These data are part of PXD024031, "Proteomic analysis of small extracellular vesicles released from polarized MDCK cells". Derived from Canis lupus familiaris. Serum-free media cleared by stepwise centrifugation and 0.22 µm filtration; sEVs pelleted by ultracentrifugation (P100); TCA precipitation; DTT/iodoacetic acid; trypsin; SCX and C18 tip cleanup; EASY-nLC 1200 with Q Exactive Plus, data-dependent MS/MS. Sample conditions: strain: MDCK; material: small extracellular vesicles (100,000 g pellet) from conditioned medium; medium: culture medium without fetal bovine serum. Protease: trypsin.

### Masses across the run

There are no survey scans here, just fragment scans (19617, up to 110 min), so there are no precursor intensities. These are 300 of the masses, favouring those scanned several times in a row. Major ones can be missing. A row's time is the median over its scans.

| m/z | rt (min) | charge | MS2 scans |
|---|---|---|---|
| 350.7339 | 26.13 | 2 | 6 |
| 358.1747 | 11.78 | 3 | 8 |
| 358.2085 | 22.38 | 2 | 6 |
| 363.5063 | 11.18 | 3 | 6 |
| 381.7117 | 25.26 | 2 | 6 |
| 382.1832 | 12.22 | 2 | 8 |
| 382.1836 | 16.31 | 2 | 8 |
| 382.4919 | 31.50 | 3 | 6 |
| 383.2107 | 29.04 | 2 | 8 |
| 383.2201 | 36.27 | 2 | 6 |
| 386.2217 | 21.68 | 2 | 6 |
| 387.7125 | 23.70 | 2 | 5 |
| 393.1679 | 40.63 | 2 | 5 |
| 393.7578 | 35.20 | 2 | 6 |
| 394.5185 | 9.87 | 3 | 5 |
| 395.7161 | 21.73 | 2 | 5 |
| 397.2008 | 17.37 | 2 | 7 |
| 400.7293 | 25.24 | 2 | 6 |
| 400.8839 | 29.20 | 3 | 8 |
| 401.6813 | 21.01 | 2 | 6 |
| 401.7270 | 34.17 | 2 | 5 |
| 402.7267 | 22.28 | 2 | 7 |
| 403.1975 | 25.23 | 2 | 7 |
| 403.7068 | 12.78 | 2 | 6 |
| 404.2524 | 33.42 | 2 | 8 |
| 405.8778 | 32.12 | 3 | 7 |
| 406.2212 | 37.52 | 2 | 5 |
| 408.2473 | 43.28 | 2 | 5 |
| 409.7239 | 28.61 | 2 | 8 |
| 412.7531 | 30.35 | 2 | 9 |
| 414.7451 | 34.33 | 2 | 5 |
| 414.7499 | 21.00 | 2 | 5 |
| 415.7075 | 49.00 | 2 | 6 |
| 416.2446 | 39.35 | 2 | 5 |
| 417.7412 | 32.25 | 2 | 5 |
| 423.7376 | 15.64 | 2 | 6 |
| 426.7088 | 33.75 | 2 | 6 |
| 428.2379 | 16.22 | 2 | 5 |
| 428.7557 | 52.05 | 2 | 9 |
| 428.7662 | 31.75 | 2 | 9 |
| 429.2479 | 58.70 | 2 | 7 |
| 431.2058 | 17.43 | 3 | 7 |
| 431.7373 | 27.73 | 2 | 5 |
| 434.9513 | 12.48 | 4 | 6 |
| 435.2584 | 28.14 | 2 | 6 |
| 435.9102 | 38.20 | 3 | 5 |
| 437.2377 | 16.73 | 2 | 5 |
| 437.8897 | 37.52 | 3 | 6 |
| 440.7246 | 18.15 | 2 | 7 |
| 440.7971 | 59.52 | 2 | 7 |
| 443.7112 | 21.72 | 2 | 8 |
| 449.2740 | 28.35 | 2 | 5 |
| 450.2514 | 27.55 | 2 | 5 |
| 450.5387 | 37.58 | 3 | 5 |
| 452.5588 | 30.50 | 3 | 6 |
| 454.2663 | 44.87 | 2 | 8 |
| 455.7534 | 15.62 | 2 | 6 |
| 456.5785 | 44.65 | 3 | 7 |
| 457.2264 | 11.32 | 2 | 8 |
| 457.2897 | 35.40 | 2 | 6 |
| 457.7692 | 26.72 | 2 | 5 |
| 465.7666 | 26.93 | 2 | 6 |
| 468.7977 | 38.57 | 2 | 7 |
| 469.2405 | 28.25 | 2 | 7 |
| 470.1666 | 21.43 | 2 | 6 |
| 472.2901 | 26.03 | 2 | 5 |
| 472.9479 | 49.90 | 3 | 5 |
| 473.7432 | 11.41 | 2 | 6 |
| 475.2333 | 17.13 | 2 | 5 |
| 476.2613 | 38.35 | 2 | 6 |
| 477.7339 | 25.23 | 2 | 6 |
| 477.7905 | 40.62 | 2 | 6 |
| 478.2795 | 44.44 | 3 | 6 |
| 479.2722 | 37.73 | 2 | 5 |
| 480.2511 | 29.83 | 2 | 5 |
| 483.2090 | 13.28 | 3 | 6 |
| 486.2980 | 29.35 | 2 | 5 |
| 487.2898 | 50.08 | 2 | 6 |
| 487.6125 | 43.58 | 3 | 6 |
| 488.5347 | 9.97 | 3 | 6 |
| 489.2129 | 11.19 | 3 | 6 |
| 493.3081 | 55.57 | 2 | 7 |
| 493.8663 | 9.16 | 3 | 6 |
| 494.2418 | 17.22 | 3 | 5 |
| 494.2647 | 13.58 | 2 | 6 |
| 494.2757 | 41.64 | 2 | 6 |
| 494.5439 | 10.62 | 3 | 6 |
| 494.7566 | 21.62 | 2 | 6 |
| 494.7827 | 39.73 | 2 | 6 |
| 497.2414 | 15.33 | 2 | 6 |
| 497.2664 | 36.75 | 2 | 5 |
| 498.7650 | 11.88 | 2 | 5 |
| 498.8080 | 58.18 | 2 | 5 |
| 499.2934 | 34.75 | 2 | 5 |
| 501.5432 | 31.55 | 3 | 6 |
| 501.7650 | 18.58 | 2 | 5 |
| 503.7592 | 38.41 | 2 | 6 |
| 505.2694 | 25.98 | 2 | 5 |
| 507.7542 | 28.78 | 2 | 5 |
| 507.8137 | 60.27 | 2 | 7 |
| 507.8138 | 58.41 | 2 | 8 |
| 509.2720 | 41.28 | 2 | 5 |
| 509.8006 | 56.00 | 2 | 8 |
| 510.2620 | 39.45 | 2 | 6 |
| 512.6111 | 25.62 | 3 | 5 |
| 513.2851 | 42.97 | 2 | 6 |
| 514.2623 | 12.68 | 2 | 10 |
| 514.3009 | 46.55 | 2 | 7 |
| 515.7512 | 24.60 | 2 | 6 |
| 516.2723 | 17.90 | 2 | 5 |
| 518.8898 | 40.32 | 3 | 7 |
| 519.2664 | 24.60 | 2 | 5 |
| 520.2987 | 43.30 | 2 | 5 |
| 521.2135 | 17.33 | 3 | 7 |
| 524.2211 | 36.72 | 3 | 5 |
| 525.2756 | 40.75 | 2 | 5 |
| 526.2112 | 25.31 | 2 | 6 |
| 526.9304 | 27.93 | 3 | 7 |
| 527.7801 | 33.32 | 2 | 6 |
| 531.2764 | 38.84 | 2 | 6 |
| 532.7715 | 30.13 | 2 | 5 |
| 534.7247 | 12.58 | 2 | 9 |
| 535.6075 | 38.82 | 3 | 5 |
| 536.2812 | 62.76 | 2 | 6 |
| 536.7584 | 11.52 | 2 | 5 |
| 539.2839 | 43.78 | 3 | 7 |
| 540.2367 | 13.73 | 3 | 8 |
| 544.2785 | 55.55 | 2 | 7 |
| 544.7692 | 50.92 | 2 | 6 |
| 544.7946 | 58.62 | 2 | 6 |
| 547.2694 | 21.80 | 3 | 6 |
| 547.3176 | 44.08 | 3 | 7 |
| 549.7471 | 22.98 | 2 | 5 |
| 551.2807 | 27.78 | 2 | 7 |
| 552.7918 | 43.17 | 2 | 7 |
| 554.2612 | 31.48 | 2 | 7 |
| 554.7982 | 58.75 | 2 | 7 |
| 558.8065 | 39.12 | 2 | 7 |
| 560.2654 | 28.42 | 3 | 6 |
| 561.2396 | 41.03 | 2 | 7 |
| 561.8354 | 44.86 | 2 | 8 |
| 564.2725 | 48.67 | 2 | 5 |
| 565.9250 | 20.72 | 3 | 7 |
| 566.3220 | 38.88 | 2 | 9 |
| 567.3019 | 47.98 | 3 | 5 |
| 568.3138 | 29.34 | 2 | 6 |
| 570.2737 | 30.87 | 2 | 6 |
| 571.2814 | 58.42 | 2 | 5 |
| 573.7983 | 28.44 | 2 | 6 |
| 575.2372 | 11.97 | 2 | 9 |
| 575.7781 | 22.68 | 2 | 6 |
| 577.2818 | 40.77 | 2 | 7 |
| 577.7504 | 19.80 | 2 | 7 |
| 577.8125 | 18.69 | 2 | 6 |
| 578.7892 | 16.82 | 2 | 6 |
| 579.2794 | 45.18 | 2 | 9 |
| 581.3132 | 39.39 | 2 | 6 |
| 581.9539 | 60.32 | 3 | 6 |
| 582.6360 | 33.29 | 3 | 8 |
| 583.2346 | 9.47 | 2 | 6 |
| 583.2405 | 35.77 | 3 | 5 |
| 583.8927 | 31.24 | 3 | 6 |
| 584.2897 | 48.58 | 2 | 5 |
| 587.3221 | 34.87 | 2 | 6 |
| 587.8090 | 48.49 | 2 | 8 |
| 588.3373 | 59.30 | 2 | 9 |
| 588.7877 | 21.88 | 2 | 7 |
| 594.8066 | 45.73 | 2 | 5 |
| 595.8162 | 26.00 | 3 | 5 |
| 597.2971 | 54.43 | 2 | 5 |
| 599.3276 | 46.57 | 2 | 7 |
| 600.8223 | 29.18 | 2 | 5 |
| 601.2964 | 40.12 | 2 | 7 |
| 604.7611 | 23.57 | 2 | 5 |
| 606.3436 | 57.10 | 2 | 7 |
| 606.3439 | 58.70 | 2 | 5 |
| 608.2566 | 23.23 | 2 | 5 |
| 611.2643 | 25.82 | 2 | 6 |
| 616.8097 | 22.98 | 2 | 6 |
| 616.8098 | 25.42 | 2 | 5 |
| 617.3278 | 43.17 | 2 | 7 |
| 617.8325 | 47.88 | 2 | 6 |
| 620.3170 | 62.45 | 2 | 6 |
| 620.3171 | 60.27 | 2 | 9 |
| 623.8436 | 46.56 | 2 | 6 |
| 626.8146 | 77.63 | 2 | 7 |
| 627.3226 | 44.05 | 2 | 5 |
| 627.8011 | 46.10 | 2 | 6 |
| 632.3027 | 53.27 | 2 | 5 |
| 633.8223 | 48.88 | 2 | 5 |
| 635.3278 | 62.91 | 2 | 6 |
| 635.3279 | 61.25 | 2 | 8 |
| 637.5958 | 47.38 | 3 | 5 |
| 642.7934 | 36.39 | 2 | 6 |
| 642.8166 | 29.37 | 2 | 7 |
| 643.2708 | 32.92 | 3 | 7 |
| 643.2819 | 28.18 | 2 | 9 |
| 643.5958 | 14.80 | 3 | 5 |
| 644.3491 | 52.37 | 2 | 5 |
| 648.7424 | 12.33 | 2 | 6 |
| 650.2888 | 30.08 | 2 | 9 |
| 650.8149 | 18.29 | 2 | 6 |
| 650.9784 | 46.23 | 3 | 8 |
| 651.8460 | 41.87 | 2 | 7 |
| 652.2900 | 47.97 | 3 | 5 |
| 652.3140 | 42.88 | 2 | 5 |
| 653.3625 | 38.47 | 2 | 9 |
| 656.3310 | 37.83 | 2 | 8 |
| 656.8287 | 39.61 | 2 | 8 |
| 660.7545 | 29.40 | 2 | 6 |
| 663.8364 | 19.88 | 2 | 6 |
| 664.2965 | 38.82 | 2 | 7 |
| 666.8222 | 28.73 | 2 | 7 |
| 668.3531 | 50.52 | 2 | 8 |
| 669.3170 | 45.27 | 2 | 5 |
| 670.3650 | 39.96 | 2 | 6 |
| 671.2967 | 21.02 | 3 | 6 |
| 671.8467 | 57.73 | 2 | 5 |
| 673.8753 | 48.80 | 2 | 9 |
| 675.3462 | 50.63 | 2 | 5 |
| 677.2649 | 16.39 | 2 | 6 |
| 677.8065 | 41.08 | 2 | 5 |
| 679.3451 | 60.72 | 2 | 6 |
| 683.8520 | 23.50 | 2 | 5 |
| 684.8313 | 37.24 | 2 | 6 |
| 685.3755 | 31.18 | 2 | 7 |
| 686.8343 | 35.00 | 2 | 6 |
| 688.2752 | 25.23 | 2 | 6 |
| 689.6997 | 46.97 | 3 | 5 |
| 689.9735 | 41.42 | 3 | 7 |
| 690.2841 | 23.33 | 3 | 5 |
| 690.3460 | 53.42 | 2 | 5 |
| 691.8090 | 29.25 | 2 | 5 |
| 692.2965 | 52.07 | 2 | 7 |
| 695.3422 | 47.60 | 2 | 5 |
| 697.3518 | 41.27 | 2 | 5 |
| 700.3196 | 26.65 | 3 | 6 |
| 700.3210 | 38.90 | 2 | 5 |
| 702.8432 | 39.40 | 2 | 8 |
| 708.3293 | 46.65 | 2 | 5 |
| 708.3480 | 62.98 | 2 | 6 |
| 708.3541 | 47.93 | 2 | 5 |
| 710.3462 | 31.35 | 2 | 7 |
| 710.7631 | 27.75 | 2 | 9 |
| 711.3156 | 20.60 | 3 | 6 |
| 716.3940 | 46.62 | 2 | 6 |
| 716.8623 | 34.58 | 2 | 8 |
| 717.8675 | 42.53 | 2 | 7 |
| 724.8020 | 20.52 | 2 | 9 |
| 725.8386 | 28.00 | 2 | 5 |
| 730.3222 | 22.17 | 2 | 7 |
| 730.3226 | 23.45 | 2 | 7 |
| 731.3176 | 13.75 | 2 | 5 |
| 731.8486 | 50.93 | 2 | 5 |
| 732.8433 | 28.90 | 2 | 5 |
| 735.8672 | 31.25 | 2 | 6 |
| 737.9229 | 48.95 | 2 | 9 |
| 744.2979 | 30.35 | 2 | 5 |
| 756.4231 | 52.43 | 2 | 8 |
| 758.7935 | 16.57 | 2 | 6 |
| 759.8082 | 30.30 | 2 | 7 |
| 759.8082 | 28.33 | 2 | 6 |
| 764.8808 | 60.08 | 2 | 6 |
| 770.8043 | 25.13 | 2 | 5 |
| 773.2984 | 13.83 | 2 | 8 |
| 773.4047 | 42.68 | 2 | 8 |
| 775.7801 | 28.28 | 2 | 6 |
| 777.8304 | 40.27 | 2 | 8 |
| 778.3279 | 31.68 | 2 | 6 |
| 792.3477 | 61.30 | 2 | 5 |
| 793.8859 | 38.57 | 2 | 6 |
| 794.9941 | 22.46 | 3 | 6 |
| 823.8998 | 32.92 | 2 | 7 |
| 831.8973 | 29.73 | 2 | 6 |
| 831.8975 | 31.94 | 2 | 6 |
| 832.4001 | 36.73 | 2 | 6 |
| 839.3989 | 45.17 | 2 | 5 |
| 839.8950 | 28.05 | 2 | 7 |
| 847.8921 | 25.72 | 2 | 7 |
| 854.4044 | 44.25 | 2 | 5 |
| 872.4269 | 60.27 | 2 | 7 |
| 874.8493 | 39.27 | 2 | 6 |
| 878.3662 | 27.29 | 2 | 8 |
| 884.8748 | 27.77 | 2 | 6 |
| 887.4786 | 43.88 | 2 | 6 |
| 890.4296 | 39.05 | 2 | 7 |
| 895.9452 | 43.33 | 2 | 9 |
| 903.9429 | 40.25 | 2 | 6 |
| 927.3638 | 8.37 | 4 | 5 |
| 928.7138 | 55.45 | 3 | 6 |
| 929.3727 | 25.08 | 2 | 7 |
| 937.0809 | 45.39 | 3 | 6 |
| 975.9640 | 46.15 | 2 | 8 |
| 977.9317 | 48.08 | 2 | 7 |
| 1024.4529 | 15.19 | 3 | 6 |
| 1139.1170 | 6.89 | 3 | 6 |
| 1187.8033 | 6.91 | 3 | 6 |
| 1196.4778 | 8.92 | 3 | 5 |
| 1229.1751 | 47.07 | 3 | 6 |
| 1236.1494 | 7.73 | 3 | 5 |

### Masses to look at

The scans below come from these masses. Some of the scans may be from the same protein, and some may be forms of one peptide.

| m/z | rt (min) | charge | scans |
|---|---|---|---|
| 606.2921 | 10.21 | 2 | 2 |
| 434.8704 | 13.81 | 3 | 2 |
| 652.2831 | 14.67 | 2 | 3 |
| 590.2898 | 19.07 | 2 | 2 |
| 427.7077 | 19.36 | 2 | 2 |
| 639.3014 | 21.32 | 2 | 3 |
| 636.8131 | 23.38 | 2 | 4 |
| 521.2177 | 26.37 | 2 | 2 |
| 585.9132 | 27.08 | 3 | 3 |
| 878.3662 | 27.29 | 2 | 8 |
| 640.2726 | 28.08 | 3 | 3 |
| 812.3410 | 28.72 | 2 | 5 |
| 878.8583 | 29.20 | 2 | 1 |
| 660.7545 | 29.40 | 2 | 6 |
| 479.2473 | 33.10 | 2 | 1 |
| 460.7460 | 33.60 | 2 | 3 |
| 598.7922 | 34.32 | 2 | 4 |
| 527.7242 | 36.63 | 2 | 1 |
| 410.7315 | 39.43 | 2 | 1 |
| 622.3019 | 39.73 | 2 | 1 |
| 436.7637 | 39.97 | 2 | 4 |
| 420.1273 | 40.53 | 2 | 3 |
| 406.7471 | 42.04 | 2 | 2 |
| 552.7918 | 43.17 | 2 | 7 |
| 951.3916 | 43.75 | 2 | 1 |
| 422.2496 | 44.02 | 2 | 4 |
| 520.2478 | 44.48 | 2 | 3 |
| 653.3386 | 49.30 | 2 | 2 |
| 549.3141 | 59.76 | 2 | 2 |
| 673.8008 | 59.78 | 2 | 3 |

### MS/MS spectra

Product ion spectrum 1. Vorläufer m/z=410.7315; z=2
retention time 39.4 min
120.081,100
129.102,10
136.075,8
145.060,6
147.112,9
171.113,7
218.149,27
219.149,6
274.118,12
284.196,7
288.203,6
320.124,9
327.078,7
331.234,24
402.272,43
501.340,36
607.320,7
Assigned peaks: y1 (147.112) | y2 (218.149) | y3 (331.234) | y4 (402.272) | y5 (501.340) | b3 (320.124) | y1-H2O (129.102) | a2 (145.060) | internal VA (171.113) | internal VAL (284.196) | Imm-F (120.081)
Proposed peptides:
1. DGFVALAK	confident

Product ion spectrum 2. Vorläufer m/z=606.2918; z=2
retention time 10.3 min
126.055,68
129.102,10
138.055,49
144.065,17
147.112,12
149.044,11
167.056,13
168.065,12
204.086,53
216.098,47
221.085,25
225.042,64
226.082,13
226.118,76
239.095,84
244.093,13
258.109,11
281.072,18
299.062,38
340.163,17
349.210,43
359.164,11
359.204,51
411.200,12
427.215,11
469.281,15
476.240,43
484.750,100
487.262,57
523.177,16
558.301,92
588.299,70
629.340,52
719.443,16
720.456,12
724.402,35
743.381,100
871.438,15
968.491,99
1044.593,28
Assigned peaks: y3 (359.204) | y5 (487.262) | y6 (558.301) | y7 (629.340) | y8 (743.381) | y9 (871.438) | y10 (968.491) | y10 2+ (484.750) | b2 (244.093) | y9-H2O 2+ (427.215) | y10-NH3 2+ (476.240) | b2-H2O (226.082) | a2 (216.098) | internal PQ (226.118) | internal PQN (340.163) | internal PQNA (411.200)
Proposed peptides:
1. NEPQNAAGAPSR	confident

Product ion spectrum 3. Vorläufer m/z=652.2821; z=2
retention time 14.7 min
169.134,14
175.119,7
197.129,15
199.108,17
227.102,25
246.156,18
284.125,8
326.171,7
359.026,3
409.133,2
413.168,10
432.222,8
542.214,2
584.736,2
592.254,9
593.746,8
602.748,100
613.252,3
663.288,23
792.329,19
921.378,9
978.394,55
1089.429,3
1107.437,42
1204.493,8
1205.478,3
Assigned peaks: y1 (175.119) | y2 (246.156) | y4 (432.222) | y5 (592.254) | y6 (663.288) | y7 (792.329) | y8 (921.378) | y9 (978.394) | y10 (1107.437) | y11 (1204.493) | y11 2+ (602.748) | b2 (197.129) | b3 (326.171) | y10-H2O (1089.429) | y11-H2O 2+ (593.746) | a2 (169.134) | internal PE-CO (199.108) | internal PE (227.102) | internal PEG (284.125) | internal PEGE (413.168)
Proposed peptides:
1. VPEGEEAC[Carbamidomethyl]GEAR	confident

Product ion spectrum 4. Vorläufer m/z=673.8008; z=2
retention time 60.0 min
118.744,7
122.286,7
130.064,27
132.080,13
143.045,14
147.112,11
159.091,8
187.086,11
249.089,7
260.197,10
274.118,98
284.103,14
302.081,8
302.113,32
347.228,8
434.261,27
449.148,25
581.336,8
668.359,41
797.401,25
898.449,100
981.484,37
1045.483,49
Assigned peaks: none
Proposed peptides: unidentified

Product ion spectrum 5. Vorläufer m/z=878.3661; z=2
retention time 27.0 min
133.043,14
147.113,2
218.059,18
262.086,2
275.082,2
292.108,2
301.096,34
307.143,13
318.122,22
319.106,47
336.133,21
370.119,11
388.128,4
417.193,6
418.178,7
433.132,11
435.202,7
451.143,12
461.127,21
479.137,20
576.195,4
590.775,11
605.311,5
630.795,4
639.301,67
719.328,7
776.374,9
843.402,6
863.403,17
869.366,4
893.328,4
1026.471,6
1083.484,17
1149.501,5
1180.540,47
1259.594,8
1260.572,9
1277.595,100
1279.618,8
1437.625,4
Assigned peaks: y1 (147.113) | y2 (307.143) | y3 (435.202) | y5 (605.311) | y7 (776.374) | y8 (863.403) | y9 (1026.471) | y10 (1083.484) | y11 (1180.540) | y11 2+ (590.775) | y12 (1277.595) | y12 2+ (639.301) | y13 (1437.625) | b2 (218.059) | b3 (319.106) | b4 (479.137) | b5 (576.195) | b8 (893.328) | y3-H2O (417.193) | y3-NH3 (418.178) | y12-H2O (1259.594) | y12-NH3 (1260.572) | b3-H2O (301.096) | b4-H2O (461.127) | a1 (133.043) | a4 (451.143) | prec-H2O 2+ (869.366) | internal TC[Carbamidomethyl] (262.086)
Proposed peptides:
1. C[Carbamidomethyl]GTC[Carbamidomethyl]PPGYSGNGIQC[Carbamidomethyl]K	confident

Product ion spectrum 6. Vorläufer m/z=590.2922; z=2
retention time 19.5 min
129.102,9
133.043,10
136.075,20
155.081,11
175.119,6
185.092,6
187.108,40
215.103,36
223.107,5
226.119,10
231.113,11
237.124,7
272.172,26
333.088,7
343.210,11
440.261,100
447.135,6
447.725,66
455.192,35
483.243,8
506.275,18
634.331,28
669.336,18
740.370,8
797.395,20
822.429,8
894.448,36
Assigned peaks: y1 (175.119) | y2 (272.172) | y3 (343.210) | y4 (440.261) | y7 (669.336) | y8 (740.370) | y9 (797.395) | y10 (894.448) | y10 2+ (447.725) | y11 2+ (483.243) | b2 (215.103) | a2 (187.108) | internal PG (155.081) | internal APG (226.119) | internal PGAGGD (455.192)
Proposed peptides:
1. DVAPGAGGDPAPR	confident

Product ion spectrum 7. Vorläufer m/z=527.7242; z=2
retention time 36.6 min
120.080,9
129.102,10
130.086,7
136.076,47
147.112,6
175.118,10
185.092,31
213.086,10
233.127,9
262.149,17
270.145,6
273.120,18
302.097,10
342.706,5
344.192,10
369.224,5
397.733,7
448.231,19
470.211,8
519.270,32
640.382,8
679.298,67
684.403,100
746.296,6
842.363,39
Assigned peaks: y1 (175.118) | y2 (262.149) | y3 (448.231) | y4 (519.270) | y5 (679.298) | y6 (842.363) | y7 2+ (470.211) | b2 (213.086) | a2 (185.092) | Imm-Y (136.076)
Proposed peptides:
1. DPYC[Carbamidomethyl]AWSR	confident

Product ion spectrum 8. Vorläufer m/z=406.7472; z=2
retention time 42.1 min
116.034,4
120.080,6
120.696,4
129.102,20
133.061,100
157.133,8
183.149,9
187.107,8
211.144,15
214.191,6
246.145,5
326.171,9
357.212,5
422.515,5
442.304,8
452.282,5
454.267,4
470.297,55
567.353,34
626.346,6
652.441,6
Assigned peaks: y1 (133.061) | y2 (246.145) | b3 (357.212) | b4 (470.297) | b5 (567.353) | y1-NH3 (116.034) | y3-NH3 (326.171) | b4-H2O (452.282) | a2 (214.191) | a4 (442.304) | internal IP-CO (183.149) | internal IP (211.144)
Proposed peptides:
1. KLDIPLN	confident

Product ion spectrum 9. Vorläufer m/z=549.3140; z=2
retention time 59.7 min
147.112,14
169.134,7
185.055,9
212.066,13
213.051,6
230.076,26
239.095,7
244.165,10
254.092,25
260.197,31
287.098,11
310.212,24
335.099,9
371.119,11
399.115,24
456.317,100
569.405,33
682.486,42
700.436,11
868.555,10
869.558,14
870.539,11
Assigned peaks: y1 (147.112) | y2 (260.197) | y4 (456.317) | y5 (569.405) | y6 (682.486) | y8 (868.555) | b2 (230.076) | b3 (287.098) | b2-H2O (212.066) | b2-NH3 (213.051) | b4-NH3 (399.115) | internal LPV (310.212)
Proposed peptides:
1. DNGELLPVLK	confident

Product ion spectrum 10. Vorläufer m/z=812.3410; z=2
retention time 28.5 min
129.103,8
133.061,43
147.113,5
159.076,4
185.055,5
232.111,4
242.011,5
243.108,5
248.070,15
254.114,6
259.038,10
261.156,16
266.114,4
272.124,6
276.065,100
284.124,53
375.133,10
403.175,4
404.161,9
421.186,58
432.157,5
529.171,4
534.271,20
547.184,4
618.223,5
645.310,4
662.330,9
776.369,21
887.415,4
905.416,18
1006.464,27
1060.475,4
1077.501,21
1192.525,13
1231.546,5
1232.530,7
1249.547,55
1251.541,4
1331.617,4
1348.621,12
Assigned peaks: y1 (147.113) | y2 (261.156) | y3 (421.186) | y4 (534.271) | y5 (662.330) | y6 (776.369) | y7 (905.416) | y8 (1006.464) | y9 (1077.501) | y10 (1192.525) | y11 (1249.547) | y12 (1348.621) | b2 (276.065) | b3 (375.133) | b4 (432.157) | b5 (547.184) | b6 (618.223) | y1-H2O (129.103) | y3-H2O (403.175) | y3-NH3 (404.161) | y9-NH3 (1060.475) | y11-H2O (1231.546) | y11-NH3 (1232.530) | b5-H2O (529.171) | a2 (248.070) | internal NQ (243.108) | internal VGD (272.124)
Proposed peptides:
1. DC[Carbamidomethyl]VGDATENQIC[Carbamidomethyl]NK	confident

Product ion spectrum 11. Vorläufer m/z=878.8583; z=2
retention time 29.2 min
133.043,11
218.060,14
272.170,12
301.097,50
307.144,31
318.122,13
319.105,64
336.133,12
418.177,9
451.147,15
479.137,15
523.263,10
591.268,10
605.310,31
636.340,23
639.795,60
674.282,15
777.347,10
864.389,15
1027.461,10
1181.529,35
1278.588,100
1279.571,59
Compared with scan 5, the neutral mass is about 0.98 Da heavier. Recurring here: that scan's b2, b3, b4, y2 and y5. Shifted by that mass, divided by the ion's charge: scan 5's y8 to 864.389, y9 to 1027.461, y11 to 1181.529, y11 2+ to 591.268, y12 to 1278.588.
Assigned peaks: y2 (307.144) | y5 (605.310) | y8 (864.389) | y9 (1027.461) | y11 (1181.529) | y11 2+ (591.268) | y12 (1278.588) | y12 2+ (639.795) | b2 (218.060) | b3 (319.105) | b4 (479.137) | y3-NH3 (418.177) | b3-H2O (301.097) | a1 (133.043)
Proposed peptides:
1. C[Carbamidomethyl]GTC[Carbamidomethyl]PPGYSGN[Deamidated]GIQC[Carbamidomethyl]K	confident

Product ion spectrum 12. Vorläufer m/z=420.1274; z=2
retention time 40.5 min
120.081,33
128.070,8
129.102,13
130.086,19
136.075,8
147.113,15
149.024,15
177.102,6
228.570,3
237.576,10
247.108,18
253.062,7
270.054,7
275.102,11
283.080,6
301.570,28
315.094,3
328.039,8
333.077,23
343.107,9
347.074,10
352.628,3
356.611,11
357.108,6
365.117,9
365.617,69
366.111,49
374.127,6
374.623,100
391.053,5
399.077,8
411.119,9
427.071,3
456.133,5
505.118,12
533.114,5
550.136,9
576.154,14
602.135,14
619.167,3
Assigned peaks: none
Proposed peptides: unknown

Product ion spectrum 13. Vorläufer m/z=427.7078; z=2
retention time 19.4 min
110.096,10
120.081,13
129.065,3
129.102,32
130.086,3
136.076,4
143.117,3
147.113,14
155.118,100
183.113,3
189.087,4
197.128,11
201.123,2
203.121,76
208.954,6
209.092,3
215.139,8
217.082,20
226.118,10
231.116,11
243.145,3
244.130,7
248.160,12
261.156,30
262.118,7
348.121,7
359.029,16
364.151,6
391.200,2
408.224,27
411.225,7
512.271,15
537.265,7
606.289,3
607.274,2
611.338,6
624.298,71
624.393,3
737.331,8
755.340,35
Assigned peaks: y1 (147.113) | y2 (261.156) | y3 (408.224) | y4 (537.265) | y5 (624.298) | y6 (755.340) | b2 (231.116) | y1-H2O (129.102) | y1-NH3 (130.086) | y2-H2O (243.145) | y2-NH3 (244.130) | y3-NH3 (391.200) | y5-H2O (606.289) | y5-NH3 (607.274) | y6-H2O (737.331) | a2 (203.121) | internal SE-CO (189.087) | internal SE (217.082) | internal FN (262.118) | internal MSE (348.121) | internal SEF (364.151) | Imm-F (120.081)
Proposed peptides:
1. VMSEFNK	confident

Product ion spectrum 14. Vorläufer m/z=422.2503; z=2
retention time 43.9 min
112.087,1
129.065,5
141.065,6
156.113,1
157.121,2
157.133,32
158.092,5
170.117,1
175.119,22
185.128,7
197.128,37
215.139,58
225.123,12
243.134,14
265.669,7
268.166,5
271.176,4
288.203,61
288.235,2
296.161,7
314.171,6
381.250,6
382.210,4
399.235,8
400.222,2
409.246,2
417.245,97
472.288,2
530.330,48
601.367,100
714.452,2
Assigned peaks: y1 (175.119) | y2 (288.203) | y3 (417.245) | y4 (530.330) | y4 2+ (265.669) | y5 (601.367) | y6 (714.452) | b2 (243.134) | b3 (314.171) | y1-NH3 (158.092) | y2-NH3 (271.176) | y3-H2O (399.235) | y3-NH3 (400.222) | b2-H2O (225.123) | b3-H2O (296.161) | b4-H2O (409.246) | a2 (215.139) | internal LA-CO (157.133) | internal LA (185.128) | Imm-R-NH3 (112.087)
Proposed peptides:
1. ELAIELR	confident

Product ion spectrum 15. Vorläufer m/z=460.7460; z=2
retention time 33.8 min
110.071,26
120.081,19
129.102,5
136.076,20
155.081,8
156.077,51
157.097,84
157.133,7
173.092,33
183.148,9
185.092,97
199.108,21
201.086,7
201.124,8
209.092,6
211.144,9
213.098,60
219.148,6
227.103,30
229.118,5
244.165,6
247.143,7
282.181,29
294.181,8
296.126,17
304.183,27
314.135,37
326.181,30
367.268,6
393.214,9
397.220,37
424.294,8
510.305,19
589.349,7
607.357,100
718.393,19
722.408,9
Assigned peaks: none
Proposed peptides: no reliable match

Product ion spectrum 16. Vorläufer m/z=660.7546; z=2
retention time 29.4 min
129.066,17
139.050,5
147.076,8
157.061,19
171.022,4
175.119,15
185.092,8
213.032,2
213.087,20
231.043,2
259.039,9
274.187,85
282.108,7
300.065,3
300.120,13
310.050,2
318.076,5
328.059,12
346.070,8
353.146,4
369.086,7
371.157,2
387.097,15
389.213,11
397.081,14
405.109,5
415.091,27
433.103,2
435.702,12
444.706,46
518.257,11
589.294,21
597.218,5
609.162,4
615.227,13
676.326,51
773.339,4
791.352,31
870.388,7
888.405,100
Assigned peaks: none
Proposed peptides: no peptide assigned

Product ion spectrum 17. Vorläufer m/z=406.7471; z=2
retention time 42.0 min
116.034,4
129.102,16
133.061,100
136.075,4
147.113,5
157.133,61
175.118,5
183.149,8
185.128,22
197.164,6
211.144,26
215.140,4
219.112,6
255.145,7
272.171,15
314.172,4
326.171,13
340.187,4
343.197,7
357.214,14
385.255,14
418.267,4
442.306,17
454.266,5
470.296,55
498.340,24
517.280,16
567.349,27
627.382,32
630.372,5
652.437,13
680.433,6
The same precursor as scan 8 and at about the same time. The peaks in common include scan 8's b3, b4, b5 and y1.
Assigned peaks: y1 (133.061) | y3 (343.197) | b3 (357.214) | b4 (470.296) | b5 (567.349) | b6 (680.433) | y1-NH3 (116.034) | y3-NH3 (326.171) | b3-NH3 (340.187) | a6 (652.437) | internal IP-CO (183.149) | internal IP (211.144)
Proposed peptides:
1. KLDIPLN	confident
Likely also present: ALEIIPR, 2+, precursor 406.26. Ions: y1 (175.118) | b2 (185.128) | y2 (272.171) | b3 (314.172) | y3 (385.255) | y4 (498.340) | y5 (627.382)

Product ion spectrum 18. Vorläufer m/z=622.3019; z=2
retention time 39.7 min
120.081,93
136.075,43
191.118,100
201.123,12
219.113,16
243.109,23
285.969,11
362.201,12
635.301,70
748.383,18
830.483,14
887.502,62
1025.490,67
Assigned peaks: y3 (362.201) | y6 (635.301) | y7 (748.383) | y10 (1025.490) | b2 (219.113) | a2 (191.118) | Imm-F (120.081) | Imm-Y (136.075)
Proposed peptides:
1. AFGGYLGTDQSK	probable

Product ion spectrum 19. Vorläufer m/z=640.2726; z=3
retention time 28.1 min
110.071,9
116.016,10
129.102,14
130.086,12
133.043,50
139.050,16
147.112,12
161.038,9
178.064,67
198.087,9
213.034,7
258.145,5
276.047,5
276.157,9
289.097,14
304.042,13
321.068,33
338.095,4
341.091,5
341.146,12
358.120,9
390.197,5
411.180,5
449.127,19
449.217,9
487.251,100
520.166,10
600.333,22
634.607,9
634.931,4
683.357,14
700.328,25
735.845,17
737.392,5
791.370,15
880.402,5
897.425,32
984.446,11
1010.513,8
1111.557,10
Assigned peaks: y1 (147.112) | y2 (276.157) | y3 (390.197) | y4 (487.251) | y5 (600.333) | y6 (737.392) | y7 (897.425) | y7 2+ (449.217) | y8 (1010.513) | y9 (1111.557) | y12 2+ (700.328) | y13 2+ (735.845) | b2 (321.068) | b3 (449.127) | b4 (520.166) | y1-H2O (129.102) | y1-NH3 (130.086) | y2-H2O (258.145) | y7-NH3 (880.402) | y14-NH3 2+ (791.370) | a1 (133.043) | prec-NH3 3+ (634.607) | internal C[Carbamidomethyl]Q (289.097) | internal PNE (341.146) | internal IC[Carbamidomethyl]H (411.180) | Imm-H (110.071)
Proposed peptides:
1. C[Carbamidomethyl]C[Carbamidomethyl]QAGC[Carbamidomethyl]ATIC[Carbamidomethyl]HLPNEK	confident

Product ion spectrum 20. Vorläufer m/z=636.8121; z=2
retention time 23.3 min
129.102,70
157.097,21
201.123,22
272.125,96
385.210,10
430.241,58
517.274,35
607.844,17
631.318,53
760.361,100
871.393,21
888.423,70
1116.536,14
Assigned peaks: y4 (430.241) | y5 (517.274) | y6 (631.318) | y7 (760.361) | y8 (888.423) | y10 (1116.536) | b2 (157.097) | b3 (272.125) | b4 (385.210) | y8-NH3 (871.393) | a2 (129.102)
Proposed peptides:
1. GVDLQENSPASR	confident

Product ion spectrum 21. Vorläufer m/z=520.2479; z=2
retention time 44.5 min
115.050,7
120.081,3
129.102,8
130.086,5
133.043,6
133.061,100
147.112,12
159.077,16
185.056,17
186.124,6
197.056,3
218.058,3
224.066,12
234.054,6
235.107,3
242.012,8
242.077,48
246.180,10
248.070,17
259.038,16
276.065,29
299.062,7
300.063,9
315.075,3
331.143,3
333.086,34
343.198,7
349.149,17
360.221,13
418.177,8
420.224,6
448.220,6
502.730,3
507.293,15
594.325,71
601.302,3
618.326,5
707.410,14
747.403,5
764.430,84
Assigned peaks: y1 (147.112) | y2 (246.180) | y3 (360.221) | y4 (507.293) | y5 (594.325) | y6 (707.410) | y7 (764.430) | b2 (276.065) | b3 (333.086) | y1-H2O (129.102) | y1-NH3 (130.086) | y3-NH3 (343.198) | y7-NH3 (747.403) | b3-H2O (315.075) | a2 (248.070) | internal C[Carbamidomethyl]G (218.058) | internal SF (235.107) | internal C[Carbamidomethyl]GI (331.143) | internal SFN (349.149) | internal C[Carbamidomethyl]GIS (418.177) | internal SFNV (448.220) | Imm-F (120.081) | Imm-C(cam) (133.043)
Proposed peptides:
1. DC[Carbamidomethyl]GISFNVK	confident

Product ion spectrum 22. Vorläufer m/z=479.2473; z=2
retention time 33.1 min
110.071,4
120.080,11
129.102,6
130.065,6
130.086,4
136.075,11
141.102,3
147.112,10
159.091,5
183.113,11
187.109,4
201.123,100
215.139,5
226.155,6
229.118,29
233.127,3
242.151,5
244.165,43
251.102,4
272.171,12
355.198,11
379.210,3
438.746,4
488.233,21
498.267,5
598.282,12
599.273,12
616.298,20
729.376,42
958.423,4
Assigned peaks: y1 (147.112) | y2 (244.165) | y4 (488.233) | y5 (616.298) | y6 (729.376) | b2 (229.118) | y1-H2O (129.102) | y1-NH3 (130.086) | y2-H2O (226.155) | y3-H2O (355.198) | y5-H2O (598.282) | a2 (201.123) | internal LQ (242.151)
Proposed peptides:
1. DLLQDEPK	confident

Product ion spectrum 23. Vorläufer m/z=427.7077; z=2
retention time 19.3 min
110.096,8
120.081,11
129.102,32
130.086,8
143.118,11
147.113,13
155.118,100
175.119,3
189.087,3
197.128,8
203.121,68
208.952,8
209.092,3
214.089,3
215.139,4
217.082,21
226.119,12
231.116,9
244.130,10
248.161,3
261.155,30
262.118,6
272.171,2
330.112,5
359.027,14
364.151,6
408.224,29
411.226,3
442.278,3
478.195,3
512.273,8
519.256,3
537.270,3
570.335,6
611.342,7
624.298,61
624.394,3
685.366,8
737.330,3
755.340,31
The same precursor as scan 13 and at about the same time. Shared peaks include that scan's b2, y1, y2, y3, y4, y5 and y6.
Assigned peaks: y1 (147.113) | y2 (261.155) | y3 (408.224) | y4 (537.270) | y5 (624.298) | y6 (755.340) | b2 (231.116) | y1-H2O (129.102) | y1-NH3 (130.086) | y2-NH3 (244.130) | y4-H2O (519.256) | y6-H2O (737.330) | a2 (203.121) | internal SE-CO (189.087) | internal SE (217.082) | internal FN (262.118) | internal SEF (364.151) | internal SEFN (478.195) | Imm-F (120.081)
Proposed peptides:
1. VMSEFNK	confident

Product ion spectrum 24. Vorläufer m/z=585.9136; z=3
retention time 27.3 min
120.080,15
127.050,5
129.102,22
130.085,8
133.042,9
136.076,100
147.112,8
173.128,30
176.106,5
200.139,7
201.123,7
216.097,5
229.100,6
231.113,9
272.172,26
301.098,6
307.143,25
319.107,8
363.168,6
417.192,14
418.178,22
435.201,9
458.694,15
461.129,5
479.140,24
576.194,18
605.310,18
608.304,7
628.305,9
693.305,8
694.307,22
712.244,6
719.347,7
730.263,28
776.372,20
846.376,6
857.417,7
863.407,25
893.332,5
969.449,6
The same neutral mass as scan 5, at another charge and at about the same time. Shared peaks include that scan's b5, b8, y1, y2, y3, y5, y7 and y8.
Assigned peaks: y1 (147.112) | y2 (307.143) | y3 (435.201) | y5 (605.310) | y6 (719.347) | y7 (776.372) | y8 (863.407) | b3 (319.107) | b4 (479.140) | b5 (576.194) | b7 (730.263) | b8 (893.332) | y1-H2O (129.102) | y1-NH3 (130.085) | y3-H2O (417.192) | y3-NH3 (418.178) | y8-NH3 (846.376) | b3-H2O (301.098) | b4-H2O (461.129) | b7-H2O (712.244) | a1 (133.042) | Imm-Y (136.076)
Proposed peptides:
1. C[Carbamidomethyl]GTC[Carbamidomethyl]PPGYSGNGIQC[Carbamidomethyl]K	confident

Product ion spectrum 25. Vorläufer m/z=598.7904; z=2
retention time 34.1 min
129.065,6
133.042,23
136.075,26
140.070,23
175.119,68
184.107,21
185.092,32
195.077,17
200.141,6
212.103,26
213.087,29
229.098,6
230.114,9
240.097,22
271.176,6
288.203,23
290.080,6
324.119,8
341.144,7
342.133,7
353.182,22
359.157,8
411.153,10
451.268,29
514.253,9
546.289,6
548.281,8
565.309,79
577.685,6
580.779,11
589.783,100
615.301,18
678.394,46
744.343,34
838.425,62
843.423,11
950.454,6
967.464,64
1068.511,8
Assigned peaks: y1 (175.119) | y2 (288.203) | y3 (451.268) | y4 (565.309) | y5 (678.394) | y6 (838.425) | y7 (967.464) | y8 (1068.511) | b2 (230.114) | b3 (359.157) | y2-NH3 (271.176) | y4-NH3 (548.281) | b2-H2O (212.103) | b2-NH3 (213.087) | b3-H2O (341.144) | b3-NH3 (342.133) | prec-H2O 2+ (589.783) | internal EC[Carbamidomethyl] (290.080) | Imm-C(cam) (133.042) | Imm-Y (136.075)
Proposed peptides:
1. QTEC[Carbamidomethyl]LNYIR	confident

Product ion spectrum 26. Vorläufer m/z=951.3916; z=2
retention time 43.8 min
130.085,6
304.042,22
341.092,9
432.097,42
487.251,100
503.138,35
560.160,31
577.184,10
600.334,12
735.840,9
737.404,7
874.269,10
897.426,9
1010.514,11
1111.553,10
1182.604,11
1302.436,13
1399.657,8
Compared with scan 19, this peptide measures about 17.03 Da lighter. The peaks in common include scan 19's y4, y5, y6, y7, y8, y9 and y13 2+. Moved by the same mass: that scan's b2 to 304.042, b3 to 432.097, b4 to 503.138.
Assigned peaks: y4 (487.251) | y5 (600.334) | y6 (737.404) | y7 (897.426) | y8 (1010.514) | y9 (1111.553) | y10 (1182.604) | y12 (1399.657) | y13 2+ (735.840) | b2 (304.042) | b3 (432.097) | b4 (503.138) | b5 (560.160) | b11 (1302.436) | y1-NH3 (130.085) | b8-H2O (874.269)
Proposed peptides:
1. C[Pyro-carbamidomethyl]C[Carbamidomethyl]QAGC[Carbamidomethyl]ATIC[Carbamidomethyl]HLPNEK	probable

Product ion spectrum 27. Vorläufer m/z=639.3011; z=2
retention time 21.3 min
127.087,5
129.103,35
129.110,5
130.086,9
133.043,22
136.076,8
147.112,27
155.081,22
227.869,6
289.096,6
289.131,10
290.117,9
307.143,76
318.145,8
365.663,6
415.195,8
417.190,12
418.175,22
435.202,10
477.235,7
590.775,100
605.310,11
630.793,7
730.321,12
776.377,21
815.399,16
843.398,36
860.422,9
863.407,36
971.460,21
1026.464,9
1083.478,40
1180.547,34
Against scan 5, this peptide measures about 478.13 Da lighter. The peaks in common include that scan's y3, y5, y7, y8, y9, y10, y11 and y11 2+. Shifted by that mass: scan 5's b8 to 415.195 (b4 here).
Assigned peaks: y1 (147.112) | y2 (307.143) | y3 (435.202) | y5 (605.310) | y7 (776.377) | y8 (863.407) | y9 (1026.464) | y10 (1083.478) | y11 (1180.547) | y11 2+ (590.775) | b4 (415.195) | b8 (730.321) | b9 (843.398) | b10 (971.460) | y1-H2O (129.103) | y1-NH3 (130.086) | y2-H2O (289.131) | y2-NH3 (290.117) | y3-H2O (417.190) | y3-NH3 (418.175) | prec-NH3 2+ (630.793) | internal PG-CO (127.087) | internal PG (155.081) | internal QC[Carbamidomethyl] (289.096) | internal PGY (318.145) | Imm-C(cam) (133.043) | Imm-Y (136.076)
Proposed peptides:
1. PPGYSGNGIQC[Carbamidomethyl]K	confident

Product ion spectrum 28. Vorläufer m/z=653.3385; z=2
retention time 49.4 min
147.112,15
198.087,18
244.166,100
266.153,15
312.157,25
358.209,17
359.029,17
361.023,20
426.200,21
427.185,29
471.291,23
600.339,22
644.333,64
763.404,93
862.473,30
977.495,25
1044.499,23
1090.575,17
Assigned peaks: y1 (147.112) | y2 (244.166) | y3 (358.209) | y4 (471.291) | y5 (600.339) | y6 (763.404) | y7 (862.473) | y8 (977.495) | y9 (1090.575) | b2-H2O (198.087) | b3-NH3 (312.157) | b4-H2O (426.200) | b4-NH3 (427.185) | b9-H2O (1044.499) | prec-H2O 2+ (644.333)
Proposed peptides:
1. QSLDVYELNPK	confident

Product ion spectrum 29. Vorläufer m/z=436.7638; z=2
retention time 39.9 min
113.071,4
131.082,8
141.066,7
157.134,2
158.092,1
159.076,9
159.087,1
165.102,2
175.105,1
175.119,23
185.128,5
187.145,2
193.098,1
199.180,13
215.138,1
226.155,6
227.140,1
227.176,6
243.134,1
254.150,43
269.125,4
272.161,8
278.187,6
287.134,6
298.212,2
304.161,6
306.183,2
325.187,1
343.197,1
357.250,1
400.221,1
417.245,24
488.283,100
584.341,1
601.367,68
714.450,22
Assigned peaks: y1 (175.119) | y2 (304.161) | y3 (417.245) | y4 (488.283) | y5 (601.367) | y6 (714.450) | b2 (159.076) | b3 (272.161) | y1-NH3 (158.092) | y2-NH3 (287.134) | y3-NH3 (400.221) | y5-NH3 (584.341) | b2-H2O (141.066) | b3-H2O (254.150) | a2 (131.082) | internal LA-CO (157.134) | internal LA (185.128) | internal TL-CO (187.145) | internal LL-CO (199.180) | internal TL (215.138) | internal LL (227.176) | internal IE (243.134) | internal LLA (298.212)
Proposed peptides:
1. GTLLAIER	confident

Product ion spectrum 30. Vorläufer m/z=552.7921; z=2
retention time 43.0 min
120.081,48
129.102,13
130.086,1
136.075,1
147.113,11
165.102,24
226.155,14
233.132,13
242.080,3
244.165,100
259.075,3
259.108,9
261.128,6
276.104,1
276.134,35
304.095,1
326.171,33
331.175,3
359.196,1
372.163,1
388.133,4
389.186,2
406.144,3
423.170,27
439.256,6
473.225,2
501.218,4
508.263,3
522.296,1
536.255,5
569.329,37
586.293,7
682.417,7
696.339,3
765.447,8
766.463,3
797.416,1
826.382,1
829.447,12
Assigned peaks: y1 (147.113) | y2 (244.165) | y3 (359.196) | y5 (569.329) | y6 (682.417) | y7 (829.447) | b2 (276.134) | b3 (423.170) | b4 (536.255) | y1-H2O (129.102) | y1-NH3 (130.086) | y2-H2O (226.155) | y7-CH4SO (765.447) | b2-NH3 (259.108) | b3-NH3 (406.144) | b7-CH4SO (797.416) | internal M[Oxidation]I-CO (233.132) | internal M[Oxidation]I (261.128) | internal PLD (326.171) | internal QM[Oxidation]I (389.186) | internal IPLD (439.256) | Imm-F (120.081)
Proposed peptides:
1. FQM[Oxidation]IPLDPK	confident

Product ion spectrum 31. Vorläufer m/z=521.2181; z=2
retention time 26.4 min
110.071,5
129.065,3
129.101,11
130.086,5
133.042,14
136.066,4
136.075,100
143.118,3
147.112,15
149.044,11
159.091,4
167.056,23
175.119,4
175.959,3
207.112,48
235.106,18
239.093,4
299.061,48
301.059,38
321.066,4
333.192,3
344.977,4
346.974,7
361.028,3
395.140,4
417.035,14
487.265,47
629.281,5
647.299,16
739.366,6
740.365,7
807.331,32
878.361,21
Assigned peaks: y1 (147.112) | y2 (333.192) | y4 (487.265) | y5 (647.299) | y6 (807.331) | y7 (878.361) | b2 (235.106) | b3 (395.140) | y1-H2O (129.101) | y1-NH3 (130.086) | a2 (207.112) | internal C[Carbamidomethyl]C[Carbamidomethyl] (321.066) | Imm-C(cam) (133.042) | Imm-Y (136.075) | Imm-W (159.091)
Proposed peptides:
1. YAC[Carbamidomethyl]C[Carbamidomethyl]PGWK	confident

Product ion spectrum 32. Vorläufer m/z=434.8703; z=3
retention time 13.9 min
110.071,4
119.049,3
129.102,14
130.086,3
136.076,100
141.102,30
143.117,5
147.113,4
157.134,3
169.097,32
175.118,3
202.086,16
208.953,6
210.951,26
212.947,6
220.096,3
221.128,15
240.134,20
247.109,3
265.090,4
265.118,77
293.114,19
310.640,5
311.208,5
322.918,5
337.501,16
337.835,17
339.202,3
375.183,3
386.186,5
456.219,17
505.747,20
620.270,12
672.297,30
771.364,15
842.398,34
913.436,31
Assigned peaks: y1 (147.113) | y4 (456.219) | y6 (672.297) | y7 (771.364) | y7 2+ (386.186) | y8 (842.398) | y9 (913.436) | y10 2+ (505.747) | y10 3+ (337.501) | b2 (293.114) | y1-H2O (129.102) | y1-NH3 (130.086) | a2 (265.118) | internal PA-CO (141.102) | internal PA (169.097) | internal PAA (240.134) | internal PAAV (339.202) | Imm-H (110.071) | Imm-Y (136.076) | y10 3+ iso1 (337.835)
Proposed peptides:
1. YEPAAVSEHGDK	confident

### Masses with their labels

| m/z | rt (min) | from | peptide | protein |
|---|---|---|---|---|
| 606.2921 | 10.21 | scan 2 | NEPQNAAGAPSR | RAB5C |
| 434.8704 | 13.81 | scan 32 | YEPAAVSEHGDK | ATP1A1 |
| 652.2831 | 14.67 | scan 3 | VPEGEEAC[Carbamidomethyl]GEAR | VASN |
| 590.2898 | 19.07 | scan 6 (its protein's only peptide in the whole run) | DVAPGAGGDPAPR | Amino acid transporter transmembrane domain-containing protein (A0A8C0PMT2) (rests on one peptide) |
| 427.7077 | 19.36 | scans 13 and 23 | VMSEFNK | CD63 |
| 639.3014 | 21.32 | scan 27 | PPGYSGNGIQC[Carbamidomethyl]K | THBS1 |
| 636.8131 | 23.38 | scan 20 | GVDLQENSPASR | RAB5C |
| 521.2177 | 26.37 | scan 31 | YAC[Carbamidomethyl]C[Carbamidomethyl]PGWK | EGFL7 |
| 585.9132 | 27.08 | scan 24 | C[Carbamidomethyl]GTC[Carbamidomethyl]PPGYSGNGIQC[Carbamidomethyl]K | THBS1 |
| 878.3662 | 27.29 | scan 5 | C[Carbamidomethyl]GTC[Carbamidomethyl]PPGYSGNGIQC[Carbamidomethyl]K | THBS1 |
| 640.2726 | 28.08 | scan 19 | C[Carbamidomethyl]C[Carbamidomethyl]QAGC[Carbamidomethyl]ATIC[Carbamidomethyl]HLPNEK | WFDC2 |
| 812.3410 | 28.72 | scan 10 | DC[Carbamidomethyl]VGDATENQIC[Carbamidomethyl]NK | THBS1 |
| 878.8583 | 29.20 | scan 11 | C[Carbamidomethyl]GTC[Carbamidomethyl]PPGYSGN[Deamidated]GIQC[Carbamidomethyl]K | THBS1 |
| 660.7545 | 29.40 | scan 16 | not assigned | - |
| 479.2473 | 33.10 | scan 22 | DLLQDEPK | VPS37D |
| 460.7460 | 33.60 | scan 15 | not assigned | - |
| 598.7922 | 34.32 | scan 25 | QTEC[Carbamidomethyl]LNYIR | SEMA4D |
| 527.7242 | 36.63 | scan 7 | DPYC[Carbamidomethyl]AWSR | SEMA4D |
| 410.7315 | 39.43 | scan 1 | DGFVALAK | DDX1 |
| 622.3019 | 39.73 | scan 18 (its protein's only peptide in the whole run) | AFGGYLGTDQSK | ESD (rests on one peptide) |
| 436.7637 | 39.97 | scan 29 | GTLLAIER | THBS1 |
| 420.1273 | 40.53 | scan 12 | not assigned | - |
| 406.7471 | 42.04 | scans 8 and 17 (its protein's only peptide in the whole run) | KLDIPLN | SLC22A2 (rests on one peptide) |
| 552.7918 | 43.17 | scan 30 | FQM[Oxidation]IPLDPK | THBS1 |
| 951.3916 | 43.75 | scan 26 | C[Pyro-carbamidomethyl]C[Carbamidomethyl]QAGC[Carbamidomethyl]ATIC[Carbamidomethyl]HLPNEK | WFDC2 |
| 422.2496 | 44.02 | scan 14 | ELAIELR | THBS1 |
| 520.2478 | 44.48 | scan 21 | DC[Carbamidomethyl]GISFNVK | CD63 |
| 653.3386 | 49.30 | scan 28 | QSLDVYELNPK | ASAH1 |
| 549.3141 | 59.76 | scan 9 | DNGELLPVLK | GLRX3 |
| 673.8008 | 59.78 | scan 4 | not assigned | - |

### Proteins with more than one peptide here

- Scans 2 and 20: 2 peptides of Ras-related protein Rab-5C (RAB5C, P51147). These scans cover residues 185-196 and 199-210 of its 216 residues.
- Scans 5, 10, 11, 14, 24, 27, 29 and 30: 6 peptides of Thrombospondin-1 (THBS1, A0A8I3PPU8). These scans cover residues 390-397, 595-601, 818-831, 860-875 and 1248-1256 of its 1458 residues.
- Scans 7 and 25: 2 peptides of Semaphorin-4D (SEMA4D, A0A8C0PKB4). These scans cover residues 356-364 and 768-775 of its 1107 residues.
- Scans 13, 21 and 23: 2 peptides of CD63 antigen (CD63, A0A8C0RX07). These scans cover residues 433-439 and 498-506 of its 560 residues.